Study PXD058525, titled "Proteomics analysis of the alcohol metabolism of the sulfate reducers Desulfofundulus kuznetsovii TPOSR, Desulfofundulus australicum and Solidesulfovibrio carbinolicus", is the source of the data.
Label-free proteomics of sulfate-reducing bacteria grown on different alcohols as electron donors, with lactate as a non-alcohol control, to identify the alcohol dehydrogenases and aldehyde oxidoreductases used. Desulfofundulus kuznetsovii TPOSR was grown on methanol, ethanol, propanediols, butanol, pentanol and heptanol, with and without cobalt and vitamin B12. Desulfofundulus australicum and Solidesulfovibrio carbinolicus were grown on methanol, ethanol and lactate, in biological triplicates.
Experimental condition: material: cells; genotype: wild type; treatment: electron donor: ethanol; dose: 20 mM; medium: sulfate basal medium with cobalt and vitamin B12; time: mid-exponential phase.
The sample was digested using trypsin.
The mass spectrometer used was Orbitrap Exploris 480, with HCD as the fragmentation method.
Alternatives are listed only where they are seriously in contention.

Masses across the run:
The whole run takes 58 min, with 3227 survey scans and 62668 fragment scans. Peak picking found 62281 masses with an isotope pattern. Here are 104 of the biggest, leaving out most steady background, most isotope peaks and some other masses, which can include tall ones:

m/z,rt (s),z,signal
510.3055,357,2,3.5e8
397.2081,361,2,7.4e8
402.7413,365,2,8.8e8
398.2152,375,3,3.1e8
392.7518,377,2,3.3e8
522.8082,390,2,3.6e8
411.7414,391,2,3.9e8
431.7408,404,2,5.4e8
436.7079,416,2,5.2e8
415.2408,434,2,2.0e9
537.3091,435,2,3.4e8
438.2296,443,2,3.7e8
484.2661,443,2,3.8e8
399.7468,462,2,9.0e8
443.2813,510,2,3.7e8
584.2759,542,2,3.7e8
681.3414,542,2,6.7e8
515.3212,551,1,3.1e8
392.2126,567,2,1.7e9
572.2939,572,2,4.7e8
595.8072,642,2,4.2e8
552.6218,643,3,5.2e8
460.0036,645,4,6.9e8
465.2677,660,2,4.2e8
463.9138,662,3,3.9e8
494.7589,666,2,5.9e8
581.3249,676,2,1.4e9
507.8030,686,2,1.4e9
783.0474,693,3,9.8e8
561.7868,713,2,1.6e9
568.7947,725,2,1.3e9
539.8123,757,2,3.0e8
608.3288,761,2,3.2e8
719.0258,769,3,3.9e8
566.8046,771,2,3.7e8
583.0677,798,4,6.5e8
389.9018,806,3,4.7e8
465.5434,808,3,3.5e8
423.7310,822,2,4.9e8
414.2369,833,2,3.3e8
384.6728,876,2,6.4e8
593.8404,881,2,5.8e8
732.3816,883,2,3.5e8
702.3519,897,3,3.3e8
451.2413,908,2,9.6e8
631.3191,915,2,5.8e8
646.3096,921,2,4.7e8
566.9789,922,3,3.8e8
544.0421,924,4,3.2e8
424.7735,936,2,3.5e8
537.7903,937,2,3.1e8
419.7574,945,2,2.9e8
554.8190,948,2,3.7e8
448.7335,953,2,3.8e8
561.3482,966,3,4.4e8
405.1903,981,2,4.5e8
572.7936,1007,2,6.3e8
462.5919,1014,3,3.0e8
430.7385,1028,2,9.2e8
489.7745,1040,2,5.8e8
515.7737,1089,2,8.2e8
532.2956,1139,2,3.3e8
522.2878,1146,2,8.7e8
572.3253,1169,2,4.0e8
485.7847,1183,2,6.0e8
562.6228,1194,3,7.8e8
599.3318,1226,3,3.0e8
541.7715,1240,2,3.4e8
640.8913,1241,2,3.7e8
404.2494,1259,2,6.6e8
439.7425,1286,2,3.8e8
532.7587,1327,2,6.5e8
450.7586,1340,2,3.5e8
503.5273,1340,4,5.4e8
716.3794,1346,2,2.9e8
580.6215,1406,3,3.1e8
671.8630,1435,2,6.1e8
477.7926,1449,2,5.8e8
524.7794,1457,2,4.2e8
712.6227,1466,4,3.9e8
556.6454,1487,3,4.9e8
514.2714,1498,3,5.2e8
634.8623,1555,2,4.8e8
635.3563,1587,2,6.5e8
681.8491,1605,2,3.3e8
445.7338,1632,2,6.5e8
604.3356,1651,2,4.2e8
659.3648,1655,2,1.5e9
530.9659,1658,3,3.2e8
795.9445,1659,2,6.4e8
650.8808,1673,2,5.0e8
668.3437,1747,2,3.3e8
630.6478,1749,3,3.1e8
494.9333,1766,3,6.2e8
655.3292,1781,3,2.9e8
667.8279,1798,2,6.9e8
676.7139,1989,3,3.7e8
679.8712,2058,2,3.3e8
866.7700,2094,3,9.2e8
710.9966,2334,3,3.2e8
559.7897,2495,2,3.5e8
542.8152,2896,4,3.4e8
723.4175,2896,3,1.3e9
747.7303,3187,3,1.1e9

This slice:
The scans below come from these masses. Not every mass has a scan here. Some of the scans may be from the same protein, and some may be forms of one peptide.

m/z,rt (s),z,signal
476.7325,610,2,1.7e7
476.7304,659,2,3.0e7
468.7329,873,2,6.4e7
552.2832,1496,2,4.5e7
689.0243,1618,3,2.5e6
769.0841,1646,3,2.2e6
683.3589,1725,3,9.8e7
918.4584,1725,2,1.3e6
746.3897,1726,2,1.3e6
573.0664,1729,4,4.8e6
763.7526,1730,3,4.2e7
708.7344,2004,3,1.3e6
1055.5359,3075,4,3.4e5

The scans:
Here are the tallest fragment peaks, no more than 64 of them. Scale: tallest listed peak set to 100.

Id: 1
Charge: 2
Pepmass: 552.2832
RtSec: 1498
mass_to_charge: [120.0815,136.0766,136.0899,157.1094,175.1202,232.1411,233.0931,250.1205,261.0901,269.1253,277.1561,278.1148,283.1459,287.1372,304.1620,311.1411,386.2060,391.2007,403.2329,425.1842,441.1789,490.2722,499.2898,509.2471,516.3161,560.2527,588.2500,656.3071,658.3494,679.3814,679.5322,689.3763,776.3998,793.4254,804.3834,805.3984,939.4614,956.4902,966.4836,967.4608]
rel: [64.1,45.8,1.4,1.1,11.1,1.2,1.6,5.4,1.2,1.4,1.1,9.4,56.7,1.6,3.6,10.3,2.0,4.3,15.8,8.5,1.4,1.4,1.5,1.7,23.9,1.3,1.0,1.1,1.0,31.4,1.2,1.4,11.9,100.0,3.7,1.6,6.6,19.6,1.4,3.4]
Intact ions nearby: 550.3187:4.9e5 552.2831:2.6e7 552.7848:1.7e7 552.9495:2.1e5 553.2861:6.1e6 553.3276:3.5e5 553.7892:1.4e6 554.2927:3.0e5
Candidates, best first:
#1 FYNYIVER (confidence 0.99)
Peak annotations: 793.4254 y6 | 120.0815 imm. F | 283.1459 a2 | 136.0766 imm. Y | 679.3814 y5 | 516.3161 y4 | 956.4902 y7 | 403.2329 y3 | 776.3998 y6-NH3 | 175.1202 y1 | 311.1411 b2 | 278.1148 int YN | 425.1842 b3 | 939.4614 y7-NH3 | 250.1205 int YN-CO | 391.2007 int NYI | 304.1620 y2 | 386.2060 y3-NH3 | 287.1372 y2-NH3 | 499.2898 y4-NH3 | 490.2722 int NYIV | 441.1789 int YNY | 560.2527 a4 | 157.1094 y1-H2O | 277.1561 int YI | 588.2500 b4

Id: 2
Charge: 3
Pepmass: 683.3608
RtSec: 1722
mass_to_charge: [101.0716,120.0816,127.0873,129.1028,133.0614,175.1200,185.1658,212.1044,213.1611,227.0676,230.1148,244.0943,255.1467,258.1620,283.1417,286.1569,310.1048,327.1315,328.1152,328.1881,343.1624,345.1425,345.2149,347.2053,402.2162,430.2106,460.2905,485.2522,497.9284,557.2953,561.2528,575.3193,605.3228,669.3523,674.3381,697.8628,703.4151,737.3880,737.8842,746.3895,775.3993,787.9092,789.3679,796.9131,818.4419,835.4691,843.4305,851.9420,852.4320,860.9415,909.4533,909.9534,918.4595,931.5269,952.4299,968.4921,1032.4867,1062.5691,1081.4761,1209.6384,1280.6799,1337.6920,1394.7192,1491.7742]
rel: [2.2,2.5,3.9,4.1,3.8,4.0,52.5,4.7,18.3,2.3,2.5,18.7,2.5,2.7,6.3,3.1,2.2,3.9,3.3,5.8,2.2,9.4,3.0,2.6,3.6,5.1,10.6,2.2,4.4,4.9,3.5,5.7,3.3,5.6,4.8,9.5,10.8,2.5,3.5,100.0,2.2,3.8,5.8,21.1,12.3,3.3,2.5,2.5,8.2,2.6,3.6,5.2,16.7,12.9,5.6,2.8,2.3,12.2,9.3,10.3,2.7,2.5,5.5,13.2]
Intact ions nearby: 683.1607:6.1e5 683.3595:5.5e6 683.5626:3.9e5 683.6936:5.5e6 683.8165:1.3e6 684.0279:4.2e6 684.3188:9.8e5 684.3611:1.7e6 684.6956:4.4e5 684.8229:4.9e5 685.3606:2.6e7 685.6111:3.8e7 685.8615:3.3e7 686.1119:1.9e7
Candidates, best first:
#1 LVDQTPGGAFMLDKDLATR (confidence 0.99)
Peak annotations: 746.3895 y14++ | 185.1658 a2 | 796.9131 y15++ | 244.0943 int DQ | 213.1611 b2 | 918.4595 y17++ | 1491.7742 y14 | 931.5269 y8 | 818.4419 y7 | 1062.5691 y9 | 703.4151 y6 | 460.2905 y4 | 1209.6384 y10 | 697.8628 y13++ | 345.1425 int DQT | 852.4320 y16-NH3++ | 283.1417 int PGGA | 328.1881 b3 | 575.3193 y5 | 669.3523 y12++ | 1394.7192 y13 | 909.9534 y17-H2O++ M+1 | 430.2106 int PGGAF | 557.2953 b5 | 212.1044 int PGG | 175.1200 y1 | 327.1315 int DQT-H2O | 787.9092 y15-H2O++ | 909.4533 y17-H2O++ | 561.2528 int PGGAFM | 605.3228 y10++ | 968.4921 b10-H2O | 1280.6799 y11 | 860.9415 y16++ | 347.2053 y3 | 120.0816 imm. F | 851.9420 y16-H2O++ | 230.1148 int QT | 1337.6920 y12 | 101.0716 imm. Q | 343.1624 int VDQ
Probably co-isolated: VWEYDANGWAR [z=2] - 286.1569 b2 | 674.3381 y6 | 789.3679 y7 | 952.4299 y8 | 1081.4761 y9

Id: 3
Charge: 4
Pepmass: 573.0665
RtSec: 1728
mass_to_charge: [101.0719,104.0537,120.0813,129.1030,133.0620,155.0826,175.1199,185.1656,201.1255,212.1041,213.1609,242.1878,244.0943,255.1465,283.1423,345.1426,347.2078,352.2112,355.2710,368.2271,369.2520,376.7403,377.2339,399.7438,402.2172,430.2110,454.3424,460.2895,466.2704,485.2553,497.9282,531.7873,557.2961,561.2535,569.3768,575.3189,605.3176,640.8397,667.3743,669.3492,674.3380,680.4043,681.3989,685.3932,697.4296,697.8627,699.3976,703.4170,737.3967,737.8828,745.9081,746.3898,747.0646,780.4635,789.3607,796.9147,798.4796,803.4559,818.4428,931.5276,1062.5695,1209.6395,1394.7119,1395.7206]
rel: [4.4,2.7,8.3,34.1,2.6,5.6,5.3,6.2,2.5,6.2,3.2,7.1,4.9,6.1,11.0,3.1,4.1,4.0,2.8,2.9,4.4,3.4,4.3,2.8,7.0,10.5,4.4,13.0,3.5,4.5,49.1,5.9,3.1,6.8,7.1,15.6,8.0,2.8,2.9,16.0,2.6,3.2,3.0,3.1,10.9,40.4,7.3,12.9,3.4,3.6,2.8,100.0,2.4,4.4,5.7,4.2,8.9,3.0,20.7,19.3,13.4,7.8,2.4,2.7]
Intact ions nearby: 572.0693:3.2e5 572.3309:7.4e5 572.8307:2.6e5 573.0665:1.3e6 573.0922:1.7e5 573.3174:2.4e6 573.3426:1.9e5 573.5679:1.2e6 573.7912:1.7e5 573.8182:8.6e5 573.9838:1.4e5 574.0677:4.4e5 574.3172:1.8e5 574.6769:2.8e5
Relative to scan 2, the neutral mass is about 241.18 Da heavier. Shared peaks include scan 2's y9, y10, y10++, y12++, y13, y13++, y14++ and y15++. Shifted by that mass: that scan's b2 to 454.3424 (b4 here), b3 to 569.3768 (b5 here), b5 to 798.4796 (b7 here).
Candidates, best first:
#1 LKLVDQTPGGAFMLDKDLATR (confidence 0.99)
Peak annotations: 746.3898 y14++ | 497.9282 y14+++ | 697.8627 y13++ | 818.4428 y7 | 931.5276 y8 | 669.3492 y12++ | 575.3189 y5 | 1062.5695 y9 | 460.2895 y4 | 703.4170 y6 | 283.1423 int PGGA | 697.4296 b6 | 430.2110 int PGGAF | 798.4796 b7 | 120.0813 imm. F | 605.3176 y10++ | 1209.6395 y10 | 569.3768 b5 | 242.1878 b2 | 561.2535 int PGGAFM | 185.1656 int LV-CO | 212.1041 int PGG | 531.7873 y9++ | 155.0826 int PG | 175.1199 y1 | 244.0943 int DQ | 454.3424 b4 | 101.0719 imm. Q | 780.4635 b7-H2O | 796.9147 y15++ | 347.2078 y3 | 352.2112 y6++ | 737.8828 y14-NH3++ | 466.2704 y8++ | 680.4043 b6-NH3 | 213.1609 int LV | 345.1426 int DQT | 355.2710 b3 | 399.7438 b7++ | 640.8397 y11++ | 1395.7206 y13 M+1 | 104.0537 imm. M | 1394.7119 y13

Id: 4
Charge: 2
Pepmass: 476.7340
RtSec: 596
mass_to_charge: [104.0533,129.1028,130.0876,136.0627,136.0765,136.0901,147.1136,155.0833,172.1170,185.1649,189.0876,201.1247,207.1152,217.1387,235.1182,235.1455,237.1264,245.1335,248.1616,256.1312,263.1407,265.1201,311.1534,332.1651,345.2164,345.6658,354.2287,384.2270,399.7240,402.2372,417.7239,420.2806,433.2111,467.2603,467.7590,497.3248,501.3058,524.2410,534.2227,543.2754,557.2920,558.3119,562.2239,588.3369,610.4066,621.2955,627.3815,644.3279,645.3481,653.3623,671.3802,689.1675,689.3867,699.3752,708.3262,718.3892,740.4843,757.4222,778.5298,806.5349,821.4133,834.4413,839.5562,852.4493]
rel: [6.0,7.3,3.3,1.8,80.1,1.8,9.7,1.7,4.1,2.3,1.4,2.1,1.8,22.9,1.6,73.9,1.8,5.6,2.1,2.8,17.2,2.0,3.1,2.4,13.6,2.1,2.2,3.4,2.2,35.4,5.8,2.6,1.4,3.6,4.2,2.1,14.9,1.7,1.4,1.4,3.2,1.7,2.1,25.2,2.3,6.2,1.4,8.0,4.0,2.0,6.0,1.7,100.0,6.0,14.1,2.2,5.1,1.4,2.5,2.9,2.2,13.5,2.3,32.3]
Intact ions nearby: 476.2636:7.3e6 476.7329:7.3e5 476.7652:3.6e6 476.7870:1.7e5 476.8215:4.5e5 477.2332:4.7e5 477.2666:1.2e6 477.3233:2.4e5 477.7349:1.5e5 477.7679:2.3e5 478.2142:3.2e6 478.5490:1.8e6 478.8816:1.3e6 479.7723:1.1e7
Candidates, best first:
#1 MLSPTM[Oxidation]EK (confidence 0.90)
Peak annotations: 217.1387 a2 | 708.3262 y6 | 147.1136 y1 | 644.3279 y6-CH4SO | 129.1028 y1-H2O | 621.2955 y5 | 104.0533 imm. M | 245.1335 b2 | 130.0876 y1-NH3 | 311.1534 y5++ | 332.1651 b3 | 821.4133 y7 | 345.6658 y6-H2O++ | 524.2410 y4
Probably co-isolated: VYTSVGPTK [z=2] - 248.1616 y2 | 263.1407 b2 | 345.2164 y3 | 402.2372 y4 | 501.3058 y5 | 588.3369 y6 | 689.3867 y7 | 852.4493 y8

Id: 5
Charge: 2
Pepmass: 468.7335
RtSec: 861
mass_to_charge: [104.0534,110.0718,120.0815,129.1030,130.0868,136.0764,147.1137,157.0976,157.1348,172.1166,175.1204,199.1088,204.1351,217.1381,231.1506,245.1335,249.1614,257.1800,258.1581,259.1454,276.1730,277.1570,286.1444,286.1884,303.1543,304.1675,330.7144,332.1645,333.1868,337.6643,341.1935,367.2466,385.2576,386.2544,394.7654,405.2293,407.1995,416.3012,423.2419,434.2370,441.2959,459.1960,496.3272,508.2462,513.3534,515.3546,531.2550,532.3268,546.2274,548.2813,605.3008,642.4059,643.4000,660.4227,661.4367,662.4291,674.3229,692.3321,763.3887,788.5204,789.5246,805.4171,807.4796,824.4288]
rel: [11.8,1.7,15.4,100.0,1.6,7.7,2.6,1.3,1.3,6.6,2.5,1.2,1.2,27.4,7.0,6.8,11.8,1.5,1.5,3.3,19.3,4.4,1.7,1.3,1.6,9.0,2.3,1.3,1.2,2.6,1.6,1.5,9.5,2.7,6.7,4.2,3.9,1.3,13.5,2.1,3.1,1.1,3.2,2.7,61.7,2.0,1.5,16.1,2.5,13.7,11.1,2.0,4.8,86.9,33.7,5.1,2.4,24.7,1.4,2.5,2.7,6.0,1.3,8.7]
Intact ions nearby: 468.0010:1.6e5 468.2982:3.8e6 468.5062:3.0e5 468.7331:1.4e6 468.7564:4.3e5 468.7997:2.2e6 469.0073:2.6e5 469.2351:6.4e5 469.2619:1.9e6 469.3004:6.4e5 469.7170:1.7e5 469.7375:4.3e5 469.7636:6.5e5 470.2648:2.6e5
Relative to scan 4, the neutral mass is about 16.00 Da lighter. Recurring here: scan 4's b2, b3 and y1. Shifted by that mass, divided by the ion's charge: scan 4's y4 to 508.2462, y5 to 605.3008, y5++ to 303.1543, y6 to 692.3321, y7 to 805.4171.
Candidates, best first:
#1 MLSPTMEK (confidence 0.99)
Peak annotations: 129.1030 y1-H2O | 217.1381 a2 | 692.3321 y6 | 104.0534 imm. M | 605.3008 y5 | 304.1675 a3 | 245.1335 b2 | 805.4171 y7 | 407.1995 y3 | 508.2462 y4 | 147.1137 y1 | 337.6643 y6-H2O++ | 674.3229 y6-H2O | 130.0868 y1-NH3 | 303.1543 y5++ | 332.1645 b3

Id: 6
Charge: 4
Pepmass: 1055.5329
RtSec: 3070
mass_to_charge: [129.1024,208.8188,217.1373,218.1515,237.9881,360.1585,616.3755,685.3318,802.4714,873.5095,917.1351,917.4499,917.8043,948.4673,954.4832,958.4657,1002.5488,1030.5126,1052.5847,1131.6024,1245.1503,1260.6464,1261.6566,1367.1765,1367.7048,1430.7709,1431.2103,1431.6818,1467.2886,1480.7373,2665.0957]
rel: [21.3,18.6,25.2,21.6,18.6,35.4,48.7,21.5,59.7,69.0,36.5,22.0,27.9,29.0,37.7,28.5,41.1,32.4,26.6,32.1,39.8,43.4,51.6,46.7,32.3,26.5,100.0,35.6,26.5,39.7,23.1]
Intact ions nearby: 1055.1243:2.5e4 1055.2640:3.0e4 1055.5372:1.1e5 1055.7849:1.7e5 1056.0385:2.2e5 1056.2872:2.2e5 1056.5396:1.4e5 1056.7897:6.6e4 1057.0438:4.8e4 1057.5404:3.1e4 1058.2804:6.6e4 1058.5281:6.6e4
Candidates, best first:
#1 LMDLALEERDHATASFLKWFIDEQVEEEASVADVIAK (confidence 0.60)
Peak annotations: 873.5095 y9 | 802.4714 y8 | 1261.6566 y12 M+1 | 616.3755 y6 | 1260.6464 y12 | 1002.5488 y10 | 360.1585 b3 | 1131.6024 y11 | 948.4673 b17-H2O++ | 217.1373 a2 | 218.1515 y2 | 129.1024 y1-H2O

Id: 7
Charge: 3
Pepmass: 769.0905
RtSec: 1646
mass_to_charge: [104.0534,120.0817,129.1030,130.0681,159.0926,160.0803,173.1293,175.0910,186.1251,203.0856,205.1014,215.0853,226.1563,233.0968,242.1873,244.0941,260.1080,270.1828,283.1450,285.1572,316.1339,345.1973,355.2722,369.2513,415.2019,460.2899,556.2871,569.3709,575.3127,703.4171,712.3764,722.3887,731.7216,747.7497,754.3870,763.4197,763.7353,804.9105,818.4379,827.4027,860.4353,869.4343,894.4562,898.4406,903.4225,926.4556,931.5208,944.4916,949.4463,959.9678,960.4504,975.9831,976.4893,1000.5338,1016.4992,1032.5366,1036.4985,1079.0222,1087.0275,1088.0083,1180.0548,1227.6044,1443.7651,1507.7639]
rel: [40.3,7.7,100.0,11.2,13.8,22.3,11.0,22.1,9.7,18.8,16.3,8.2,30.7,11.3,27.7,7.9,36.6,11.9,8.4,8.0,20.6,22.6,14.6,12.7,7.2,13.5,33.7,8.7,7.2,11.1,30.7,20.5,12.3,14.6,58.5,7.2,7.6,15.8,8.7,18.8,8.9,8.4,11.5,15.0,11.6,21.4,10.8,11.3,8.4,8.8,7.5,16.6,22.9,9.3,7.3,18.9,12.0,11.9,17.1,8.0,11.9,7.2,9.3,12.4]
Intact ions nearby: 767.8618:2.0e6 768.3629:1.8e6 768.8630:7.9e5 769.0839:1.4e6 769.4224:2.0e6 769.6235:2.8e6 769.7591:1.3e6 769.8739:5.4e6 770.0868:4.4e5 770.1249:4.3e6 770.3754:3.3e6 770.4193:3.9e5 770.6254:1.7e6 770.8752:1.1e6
Compared with scan 3, the neutral mass is about 16.01 Da heavier. Shared peaks include scan 3's b2, b3, b5, y4, y5, y6, y7 and y8. Moved by the same mass, divided by the ion's charge: that scan's y14++ to 754.3870, y15++ to 804.9105.
Candidates, best first:
#1 LKLVDQTPGGAFM[Oxidation]LDKDLATR (confidence 0.90)
Peak annotations: 754.3870 y14++ | 104.0534 imm. M | 242.1873 b2 | 976.4893 y18++ M+1 | 926.4556 y17++ | 722.3887 y14-CH4SO++ | 1032.5366 y19++ | 975.9831 y18++ | 804.9105 y15++ | 747.7497 precursor-CH4SO+++ | 355.2722 b3 | 460.2899 y4 | 1507.7639 y14 | 894.4562 y17-CH4SO++ | 703.4171 y6 | 931.5208 y8 | 1443.7651 y14-CH4SO | 1000.5338 y19-CH4SO++ | 860.4353 y16-NH3++ | 818.4379 y7 | 569.3709 b5 | 120.0817 imm. F | 575.3127 y5

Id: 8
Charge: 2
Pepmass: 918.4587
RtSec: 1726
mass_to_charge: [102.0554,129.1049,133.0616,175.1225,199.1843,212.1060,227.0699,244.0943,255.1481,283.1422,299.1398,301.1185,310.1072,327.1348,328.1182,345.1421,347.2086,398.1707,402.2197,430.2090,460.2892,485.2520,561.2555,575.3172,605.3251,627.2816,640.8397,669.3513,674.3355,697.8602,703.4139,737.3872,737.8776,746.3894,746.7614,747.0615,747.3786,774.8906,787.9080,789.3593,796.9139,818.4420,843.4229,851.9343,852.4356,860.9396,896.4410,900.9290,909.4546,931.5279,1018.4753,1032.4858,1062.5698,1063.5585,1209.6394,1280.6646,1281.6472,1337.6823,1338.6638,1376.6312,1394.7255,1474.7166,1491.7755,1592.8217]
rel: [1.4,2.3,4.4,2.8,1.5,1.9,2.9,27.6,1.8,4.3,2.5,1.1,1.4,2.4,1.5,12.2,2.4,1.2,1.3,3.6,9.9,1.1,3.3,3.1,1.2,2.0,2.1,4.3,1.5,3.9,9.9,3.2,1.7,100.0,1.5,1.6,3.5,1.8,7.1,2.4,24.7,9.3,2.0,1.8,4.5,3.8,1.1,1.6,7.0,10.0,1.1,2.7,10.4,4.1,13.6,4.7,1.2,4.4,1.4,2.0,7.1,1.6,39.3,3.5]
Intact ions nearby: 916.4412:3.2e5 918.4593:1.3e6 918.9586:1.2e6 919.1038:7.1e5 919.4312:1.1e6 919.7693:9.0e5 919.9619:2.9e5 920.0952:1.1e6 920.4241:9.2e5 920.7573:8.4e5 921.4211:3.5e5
Against scan 2, the neutral mass is about 212.16 Da lighter. The two peak together, so the shorter may have broken off the longer in the ion source. Recurring here: scan 2's y12, y12++, y13, y13++, y14, y14++, y15++ and y16++. Moved by the same mass: scan 2's b5 to 345.1421 (b3 here).
Candidates, best first:
#1 DQTPGGAFMLDKDLATR (confidence 0.99)
Peak annotations: 746.3894 y14++ | 1491.7755 y14 | 244.0943 b2 | 796.9139 y15++ | 1209.6394 y10 | 345.1421 b3 | 1062.5698 y9 | 931.5279 y8 | 703.4139 y6 | 460.2892 y4 | 818.4420 y7 | 787.9080 y15-H2O++ | 1394.7255 y13 | 909.4546 precursor-H2O++ | 1280.6646 y11 | 852.4356 y16-NH3++ | 1337.6823 y12 | 669.3513 y12++ | 283.1422 int PGGA | 697.8602 y13++ | 860.9396 y16++ | 430.2090 int PGGAF | 1592.8217 y15 | 561.2555 int PGGAFM | 737.3872 y14-H2O++ | 575.3172 y5 | 227.0699 b2-NH3 | 175.1225 y1 | 347.2086 y3 | 327.1348 b3-H2O | 640.8397 y11++ | 627.2816 b7 | 1376.6312 b13 | 212.1060 int PGG | 851.9343 y16-H2O++ | 737.8776 y14-NH3++ | 328.1182 b3-NH3 | 605.3251 y10++ | 1018.4753 b10

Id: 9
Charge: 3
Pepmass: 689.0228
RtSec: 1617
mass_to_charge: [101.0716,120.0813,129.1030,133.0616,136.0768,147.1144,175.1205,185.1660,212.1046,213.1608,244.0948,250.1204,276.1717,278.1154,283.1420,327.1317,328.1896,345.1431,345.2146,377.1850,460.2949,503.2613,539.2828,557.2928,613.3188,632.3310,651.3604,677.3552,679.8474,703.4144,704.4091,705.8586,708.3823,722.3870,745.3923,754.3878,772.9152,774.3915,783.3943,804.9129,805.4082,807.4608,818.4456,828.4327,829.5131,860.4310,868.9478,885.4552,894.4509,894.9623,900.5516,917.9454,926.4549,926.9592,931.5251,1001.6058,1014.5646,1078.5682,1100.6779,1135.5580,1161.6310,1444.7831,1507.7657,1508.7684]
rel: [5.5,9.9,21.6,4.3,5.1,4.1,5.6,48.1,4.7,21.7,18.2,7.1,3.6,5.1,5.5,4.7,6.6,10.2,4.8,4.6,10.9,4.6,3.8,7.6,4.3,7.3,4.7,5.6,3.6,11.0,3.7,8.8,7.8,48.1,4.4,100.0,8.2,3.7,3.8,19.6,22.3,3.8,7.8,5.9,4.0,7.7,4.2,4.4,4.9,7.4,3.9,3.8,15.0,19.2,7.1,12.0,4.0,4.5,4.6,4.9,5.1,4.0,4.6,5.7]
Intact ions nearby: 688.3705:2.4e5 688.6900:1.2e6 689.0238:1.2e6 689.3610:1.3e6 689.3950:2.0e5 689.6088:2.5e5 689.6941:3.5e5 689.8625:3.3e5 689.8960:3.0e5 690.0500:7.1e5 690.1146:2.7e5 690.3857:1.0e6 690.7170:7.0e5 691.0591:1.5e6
Candidates, best first:
#1 LVDQTPGGAFM[Oxidation]LDKDLATR at M+1 (confidence 0.99)
Peak annotations: 754.3878 y14++ | 185.1660 a2 | 722.3870 y14-CH4SO++ | 805.4082 y15++ M+1 | 213.1608 b2 | 804.9129 y15++ | 926.9592 y17++ M+1 | 244.0948 int DQ | 926.4549 y17++ | 703.4144 y6 | 460.2949 y4 | 345.1431 int DQT | 120.0813 imm. F | 705.8586 y13++ | 772.9152 y15-CH4SO++ | 818.4456 y7 | 860.4310 y16-NH3++ | 557.2928 b5 | 894.9623 b17++ | 931.5251 y8 | 328.1896 b3 | 1508.7684 y14 M+1 | 175.1205 y1 | 677.3552 y12++ | 283.1420 int PGGA | 101.0716 imm. Q | 1161.6310 y10-CH4SO | 212.1046 int PGG | 327.1317 int DQT-H2O | 1507.7657 y14 | 1078.5682 y9 | 745.3923 b14++ | 613.3188 y10++ | 868.9478 y16++ | 1014.5646 y9-CH4SO | 539.2828 b5-H2O | 917.9454 y17-NH3++ | 276.1717 y2

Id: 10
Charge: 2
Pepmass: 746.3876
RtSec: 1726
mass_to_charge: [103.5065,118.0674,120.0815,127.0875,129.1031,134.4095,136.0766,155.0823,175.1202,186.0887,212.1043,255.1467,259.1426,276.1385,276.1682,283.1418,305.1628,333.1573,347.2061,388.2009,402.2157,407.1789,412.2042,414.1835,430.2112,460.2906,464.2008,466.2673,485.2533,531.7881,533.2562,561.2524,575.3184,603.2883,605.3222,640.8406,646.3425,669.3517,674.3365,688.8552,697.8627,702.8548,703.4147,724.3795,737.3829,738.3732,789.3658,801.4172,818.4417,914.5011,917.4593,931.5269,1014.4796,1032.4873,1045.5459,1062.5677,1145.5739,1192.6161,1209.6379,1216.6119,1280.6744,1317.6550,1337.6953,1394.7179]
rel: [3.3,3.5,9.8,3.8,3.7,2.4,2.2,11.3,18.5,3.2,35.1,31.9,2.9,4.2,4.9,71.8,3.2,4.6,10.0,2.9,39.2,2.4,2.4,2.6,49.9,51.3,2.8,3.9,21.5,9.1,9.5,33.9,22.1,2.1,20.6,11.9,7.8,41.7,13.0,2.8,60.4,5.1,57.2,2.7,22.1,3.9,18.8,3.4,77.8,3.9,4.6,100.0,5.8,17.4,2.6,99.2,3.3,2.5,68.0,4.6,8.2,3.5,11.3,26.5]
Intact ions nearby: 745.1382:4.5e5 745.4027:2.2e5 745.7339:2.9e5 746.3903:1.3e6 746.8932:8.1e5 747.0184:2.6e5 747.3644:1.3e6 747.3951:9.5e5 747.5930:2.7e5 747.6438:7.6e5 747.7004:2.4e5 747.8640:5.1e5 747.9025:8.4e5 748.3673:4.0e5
Compared with scan 8, the neutral mass is about 344.14 Da lighter. The two peak together, so the shorter may have broken off the longer in the ion source. The peaks in common include that scan's y10, y10++, y11, y11++, y12, y12++, y13 and y13++. Moved by the same mass: that scan's b7 to 283.1418 (b4 here), b10 to 674.3365 (b7 here), b13 to 1032.4873 (b10 here).
Candidates, best first:
#1 PGGAFMLDKDLATR (confidence 0.99)
Peak annotations: 931.5269 y8 | 1062.5677 y9 | 818.4417 y7 | 283.1418 b4 | 1209.6379 y10 | 697.8627 y13++ | 703.4147 y6 | 460.2906 y4 | 430.2112 b5 | 669.3517 y12++ | 402.2157 a5 | 212.1043 b3 | 561.2524 b6 | 255.1467 a4 | 1394.7179 y13 | 575.3184 y5 | 737.3829 precursor-H2O++ | 605.3222 y10++ | 789.3658 b8 | 175.1202 y1 | 1032.4873 b10 | 674.3365 b7 | 640.8406 y11++ | 1337.6953 y12 | 155.0823 b2 | 347.2061 y3 | 120.0815 imm. F | 533.2562 a6 | 531.7881 y9++ | 1280.6744 y11 | 646.3425 a7 | 1014.4796 b10-H2O | 276.1682 y2 | 917.4593 b9 | 333.1573 int GGAF | 1216.6119 b12 | 276.1385 int GAF | 914.5011 y8-NH3 | 466.2673 y8++ | 127.0875 a2 | 1317.6550 b13 | 801.4172 y7-NH3 | 1145.5739 b11 | 186.0887 int GGA | 259.1426 y2-NH3 | 688.8552 y13-H2O++ | 1045.5459 y9-NH3 | 1192.6161 y10-NH3 | 407.1789 int GAFM | 412.2042 b5-H2O

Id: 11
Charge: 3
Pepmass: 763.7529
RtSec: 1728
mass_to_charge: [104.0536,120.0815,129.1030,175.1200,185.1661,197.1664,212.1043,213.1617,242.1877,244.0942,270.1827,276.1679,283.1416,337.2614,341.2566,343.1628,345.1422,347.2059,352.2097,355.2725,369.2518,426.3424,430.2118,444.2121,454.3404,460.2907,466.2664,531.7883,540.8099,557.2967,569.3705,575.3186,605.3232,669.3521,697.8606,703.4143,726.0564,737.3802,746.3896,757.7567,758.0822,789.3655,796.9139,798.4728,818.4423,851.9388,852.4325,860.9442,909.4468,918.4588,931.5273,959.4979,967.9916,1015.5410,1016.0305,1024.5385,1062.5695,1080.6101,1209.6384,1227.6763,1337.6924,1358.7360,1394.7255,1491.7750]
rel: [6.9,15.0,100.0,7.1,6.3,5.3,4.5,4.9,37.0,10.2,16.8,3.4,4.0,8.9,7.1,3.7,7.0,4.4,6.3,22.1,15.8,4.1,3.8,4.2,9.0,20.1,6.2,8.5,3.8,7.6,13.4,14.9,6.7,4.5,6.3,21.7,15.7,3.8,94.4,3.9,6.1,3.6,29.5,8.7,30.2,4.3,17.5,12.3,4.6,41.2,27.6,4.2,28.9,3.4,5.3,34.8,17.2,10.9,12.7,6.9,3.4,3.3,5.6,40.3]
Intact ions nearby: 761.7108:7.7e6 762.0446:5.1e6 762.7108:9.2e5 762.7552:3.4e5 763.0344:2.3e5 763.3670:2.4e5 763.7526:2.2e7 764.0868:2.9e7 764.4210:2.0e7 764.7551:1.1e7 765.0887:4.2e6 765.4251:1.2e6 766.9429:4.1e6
Same neutral mass as scan 3, at another charge and at about the same time. Shared peaks include that scan's y9++, y10, y10++, y12++, y13, y13++, y14++ and y15++.
Candidates, best first:
#1 LKLVDQTPGGAFMLDKDLATR (confidence 0.99)
Peak annotations: 746.3896 y14++ | 918.4588 y17++ | 1491.7750 y14 | 242.1877 b2 | 1024.5385 y19++ | 818.4423 y7 | 796.9139 y15++ | 967.9916 y18++ | 931.5273 y8 | 355.2725 b3 | 703.4143 y6 | 460.2907 y4 | 852.4325 y16-NH3++ | 1062.5695 y9 | 726.0564 y20+++ | 120.0815 imm. F | 575.3186 y5 | 569.3705 b5 | 1209.6384 y10 | 860.9442 y16++ | 1080.6101 b11 | 244.0942 int DQ | 454.3404 b4 | 337.2614 b3-H2O | 798.4728 b7 | 531.7883 y9++ | 341.2566 int KLV | 175.1200 y1 | 345.1422 int DQT | 104.0536 imm. M | 1227.6763 b12 | 605.3232 y10++ | 185.1661 int LV-CO | 352.2097 y6++ | 697.8606 y13++ | 466.2664 y8++ | 758.0822 precursor-NH3+++ | 1394.7255 y13 | 1016.0305 y19-NH3++ | 213.1617 int LV | 909.4468 y17-H2O++ | 669.3521 y12++ | 212.1043 int PGG | 347.2059 y3 | 851.9388 y16-H2O++ | 444.2121 int VDQT | 283.1416 int PGGA | 430.2118 int PGGAF | 737.3802 y14-H2O++ | 540.8099 b11++ | 343.1628 int VDQ | 1337.6924 y12 | 276.1679 y2

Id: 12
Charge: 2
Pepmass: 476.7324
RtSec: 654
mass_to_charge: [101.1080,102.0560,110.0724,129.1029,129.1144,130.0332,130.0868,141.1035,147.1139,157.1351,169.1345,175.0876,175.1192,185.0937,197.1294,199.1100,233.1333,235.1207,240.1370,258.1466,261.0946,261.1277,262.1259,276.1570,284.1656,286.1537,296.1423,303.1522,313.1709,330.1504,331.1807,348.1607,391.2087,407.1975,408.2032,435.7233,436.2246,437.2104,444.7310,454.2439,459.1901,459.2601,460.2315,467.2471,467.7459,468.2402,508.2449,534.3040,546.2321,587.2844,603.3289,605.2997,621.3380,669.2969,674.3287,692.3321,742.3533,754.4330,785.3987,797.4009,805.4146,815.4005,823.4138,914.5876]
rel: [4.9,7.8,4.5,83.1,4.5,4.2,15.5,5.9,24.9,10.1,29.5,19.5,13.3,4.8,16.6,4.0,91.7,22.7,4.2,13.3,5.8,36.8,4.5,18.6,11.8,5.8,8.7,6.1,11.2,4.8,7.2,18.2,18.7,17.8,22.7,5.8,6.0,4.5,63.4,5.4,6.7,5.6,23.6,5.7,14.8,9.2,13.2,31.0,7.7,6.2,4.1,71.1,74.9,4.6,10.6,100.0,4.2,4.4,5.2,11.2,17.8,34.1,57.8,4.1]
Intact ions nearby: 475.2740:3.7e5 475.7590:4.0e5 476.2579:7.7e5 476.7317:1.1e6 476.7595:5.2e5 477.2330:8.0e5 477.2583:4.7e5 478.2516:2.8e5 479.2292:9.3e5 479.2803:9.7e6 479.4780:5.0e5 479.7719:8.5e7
Compared with scan 5, this peptide measures about 16.00 Da heavier. Shared peaks include scan 5's y1, y3, y4, y5, y5++, y6 and y7. Shifted by that mass: scan 5's b2 to 261.1277, b3 to 348.1607.
Candidates, best first:
#1 M[Oxidation]LSPTMEK (confidence 0.99)
Peak annotations: 692.3321 y6 | 233.1333 a2 | 129.1029 y1-H2O | 605.2997 y5 | 444.7310 precursor-CH4SO++ | 261.1277 b2 | 147.1139 y1 | 276.1570 y2 | 348.1607 b3 | 407.1975 y3 | 805.4146 y7 | 197.1294 b2-CH4SO | 130.0868 y1-NH3 | 258.1466 y2-H2O | 508.2449 y4 | 102.0560 imm. E | 459.1901 int PTME | 587.2844 y5-H2O | 303.1522 y5++ | 101.1080 imm. K | 330.1504 b3-H2O

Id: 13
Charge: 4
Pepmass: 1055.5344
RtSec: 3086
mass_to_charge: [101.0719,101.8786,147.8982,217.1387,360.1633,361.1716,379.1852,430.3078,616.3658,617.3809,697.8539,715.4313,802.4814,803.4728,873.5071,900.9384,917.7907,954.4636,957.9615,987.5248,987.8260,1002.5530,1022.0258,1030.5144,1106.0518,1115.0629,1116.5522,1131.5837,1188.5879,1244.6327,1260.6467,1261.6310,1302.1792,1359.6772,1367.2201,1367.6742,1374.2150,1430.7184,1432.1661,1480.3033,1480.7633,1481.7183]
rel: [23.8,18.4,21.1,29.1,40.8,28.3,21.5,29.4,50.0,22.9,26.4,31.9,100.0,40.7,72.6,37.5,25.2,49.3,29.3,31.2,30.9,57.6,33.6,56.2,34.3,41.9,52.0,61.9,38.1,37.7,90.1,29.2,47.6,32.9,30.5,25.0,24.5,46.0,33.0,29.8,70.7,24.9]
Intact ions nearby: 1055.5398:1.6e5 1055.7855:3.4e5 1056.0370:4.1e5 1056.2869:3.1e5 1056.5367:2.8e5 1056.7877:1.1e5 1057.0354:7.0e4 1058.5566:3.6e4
Candidates, best first:
#1 LMDLALEERDHATASFLKWFIDEQVEEEASVADVIAK (confidence 0.90)
Peak annotations: 802.4814 y8 | 1260.6467 y12 | 873.5071 y9 | 1131.5837 y11 | 1002.5530 y10 | 616.3658 y6 | 1302.1792 b22++ | 1430.7184 b24++ | 360.1633 b3 | 1244.6327 b21++ | 900.9384 b16++ | 1106.0518 b19-NH3++ | 1359.6772 y13 | 715.4313 y7 | 430.3078 y4 | 217.1387 a2 | 697.8539 b12++ | 101.0719 imm. Q

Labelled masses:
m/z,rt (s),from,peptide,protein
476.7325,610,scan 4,MLSPTM[Oxidation]EK,Ferritin (A0A4P6HJX0)
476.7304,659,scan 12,M[Oxidation]LSPTMEK,Ferritin (A0A4P6HJX0)
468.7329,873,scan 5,MLSPTMEK,Ferritin (A0A4P6HJX0)
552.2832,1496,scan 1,FYNYIVER,Ferritin (A0A4P6HJX0)
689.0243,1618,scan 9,LVDQTPGGAFM[Oxidation]LDKDLATR at M+1,Ferritin (A0A4P6HJX0)
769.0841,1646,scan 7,LKLVDQTPGGAFM[Oxidation]LDKDLATR,Ferritin (A0A4P6HJX0)
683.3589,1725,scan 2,LVDQTPGGAFMLDKDLATR,Ferritin (A0A4P6HJX0)
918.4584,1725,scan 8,DQTPGGAFMLDKDLATR,Ferritin (A0A4P6HJX0)
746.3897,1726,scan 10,PGGAFMLDKDLATR,Ferritin (A0A4P6HJX0)
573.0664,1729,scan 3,LKLVDQTPGGAFMLDKDLATR,Ferritin (A0A4P6HJX0)
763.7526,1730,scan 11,LKLVDQTPGGAFMLDKDLATR,Ferritin (A0A4P6HJX0)
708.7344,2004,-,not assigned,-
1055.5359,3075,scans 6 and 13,LMDLALEERDHATASFLKWFIDEQVEEEASVADVIAK,Ferritin (A0A4P6HJX0)

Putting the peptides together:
- Scans 1, 2, 3, 4, 5, 7, 8, 9, 10, 11, 12 and 13: 7 peptides of Ferritin (C3Y92_07995, A0A4P6HJX0, Solidesulfovibrio carbinolicus). These scans cover residues 1-8, 57-64 and 104-161 of its 169 residues. Scan 6 may belong here too.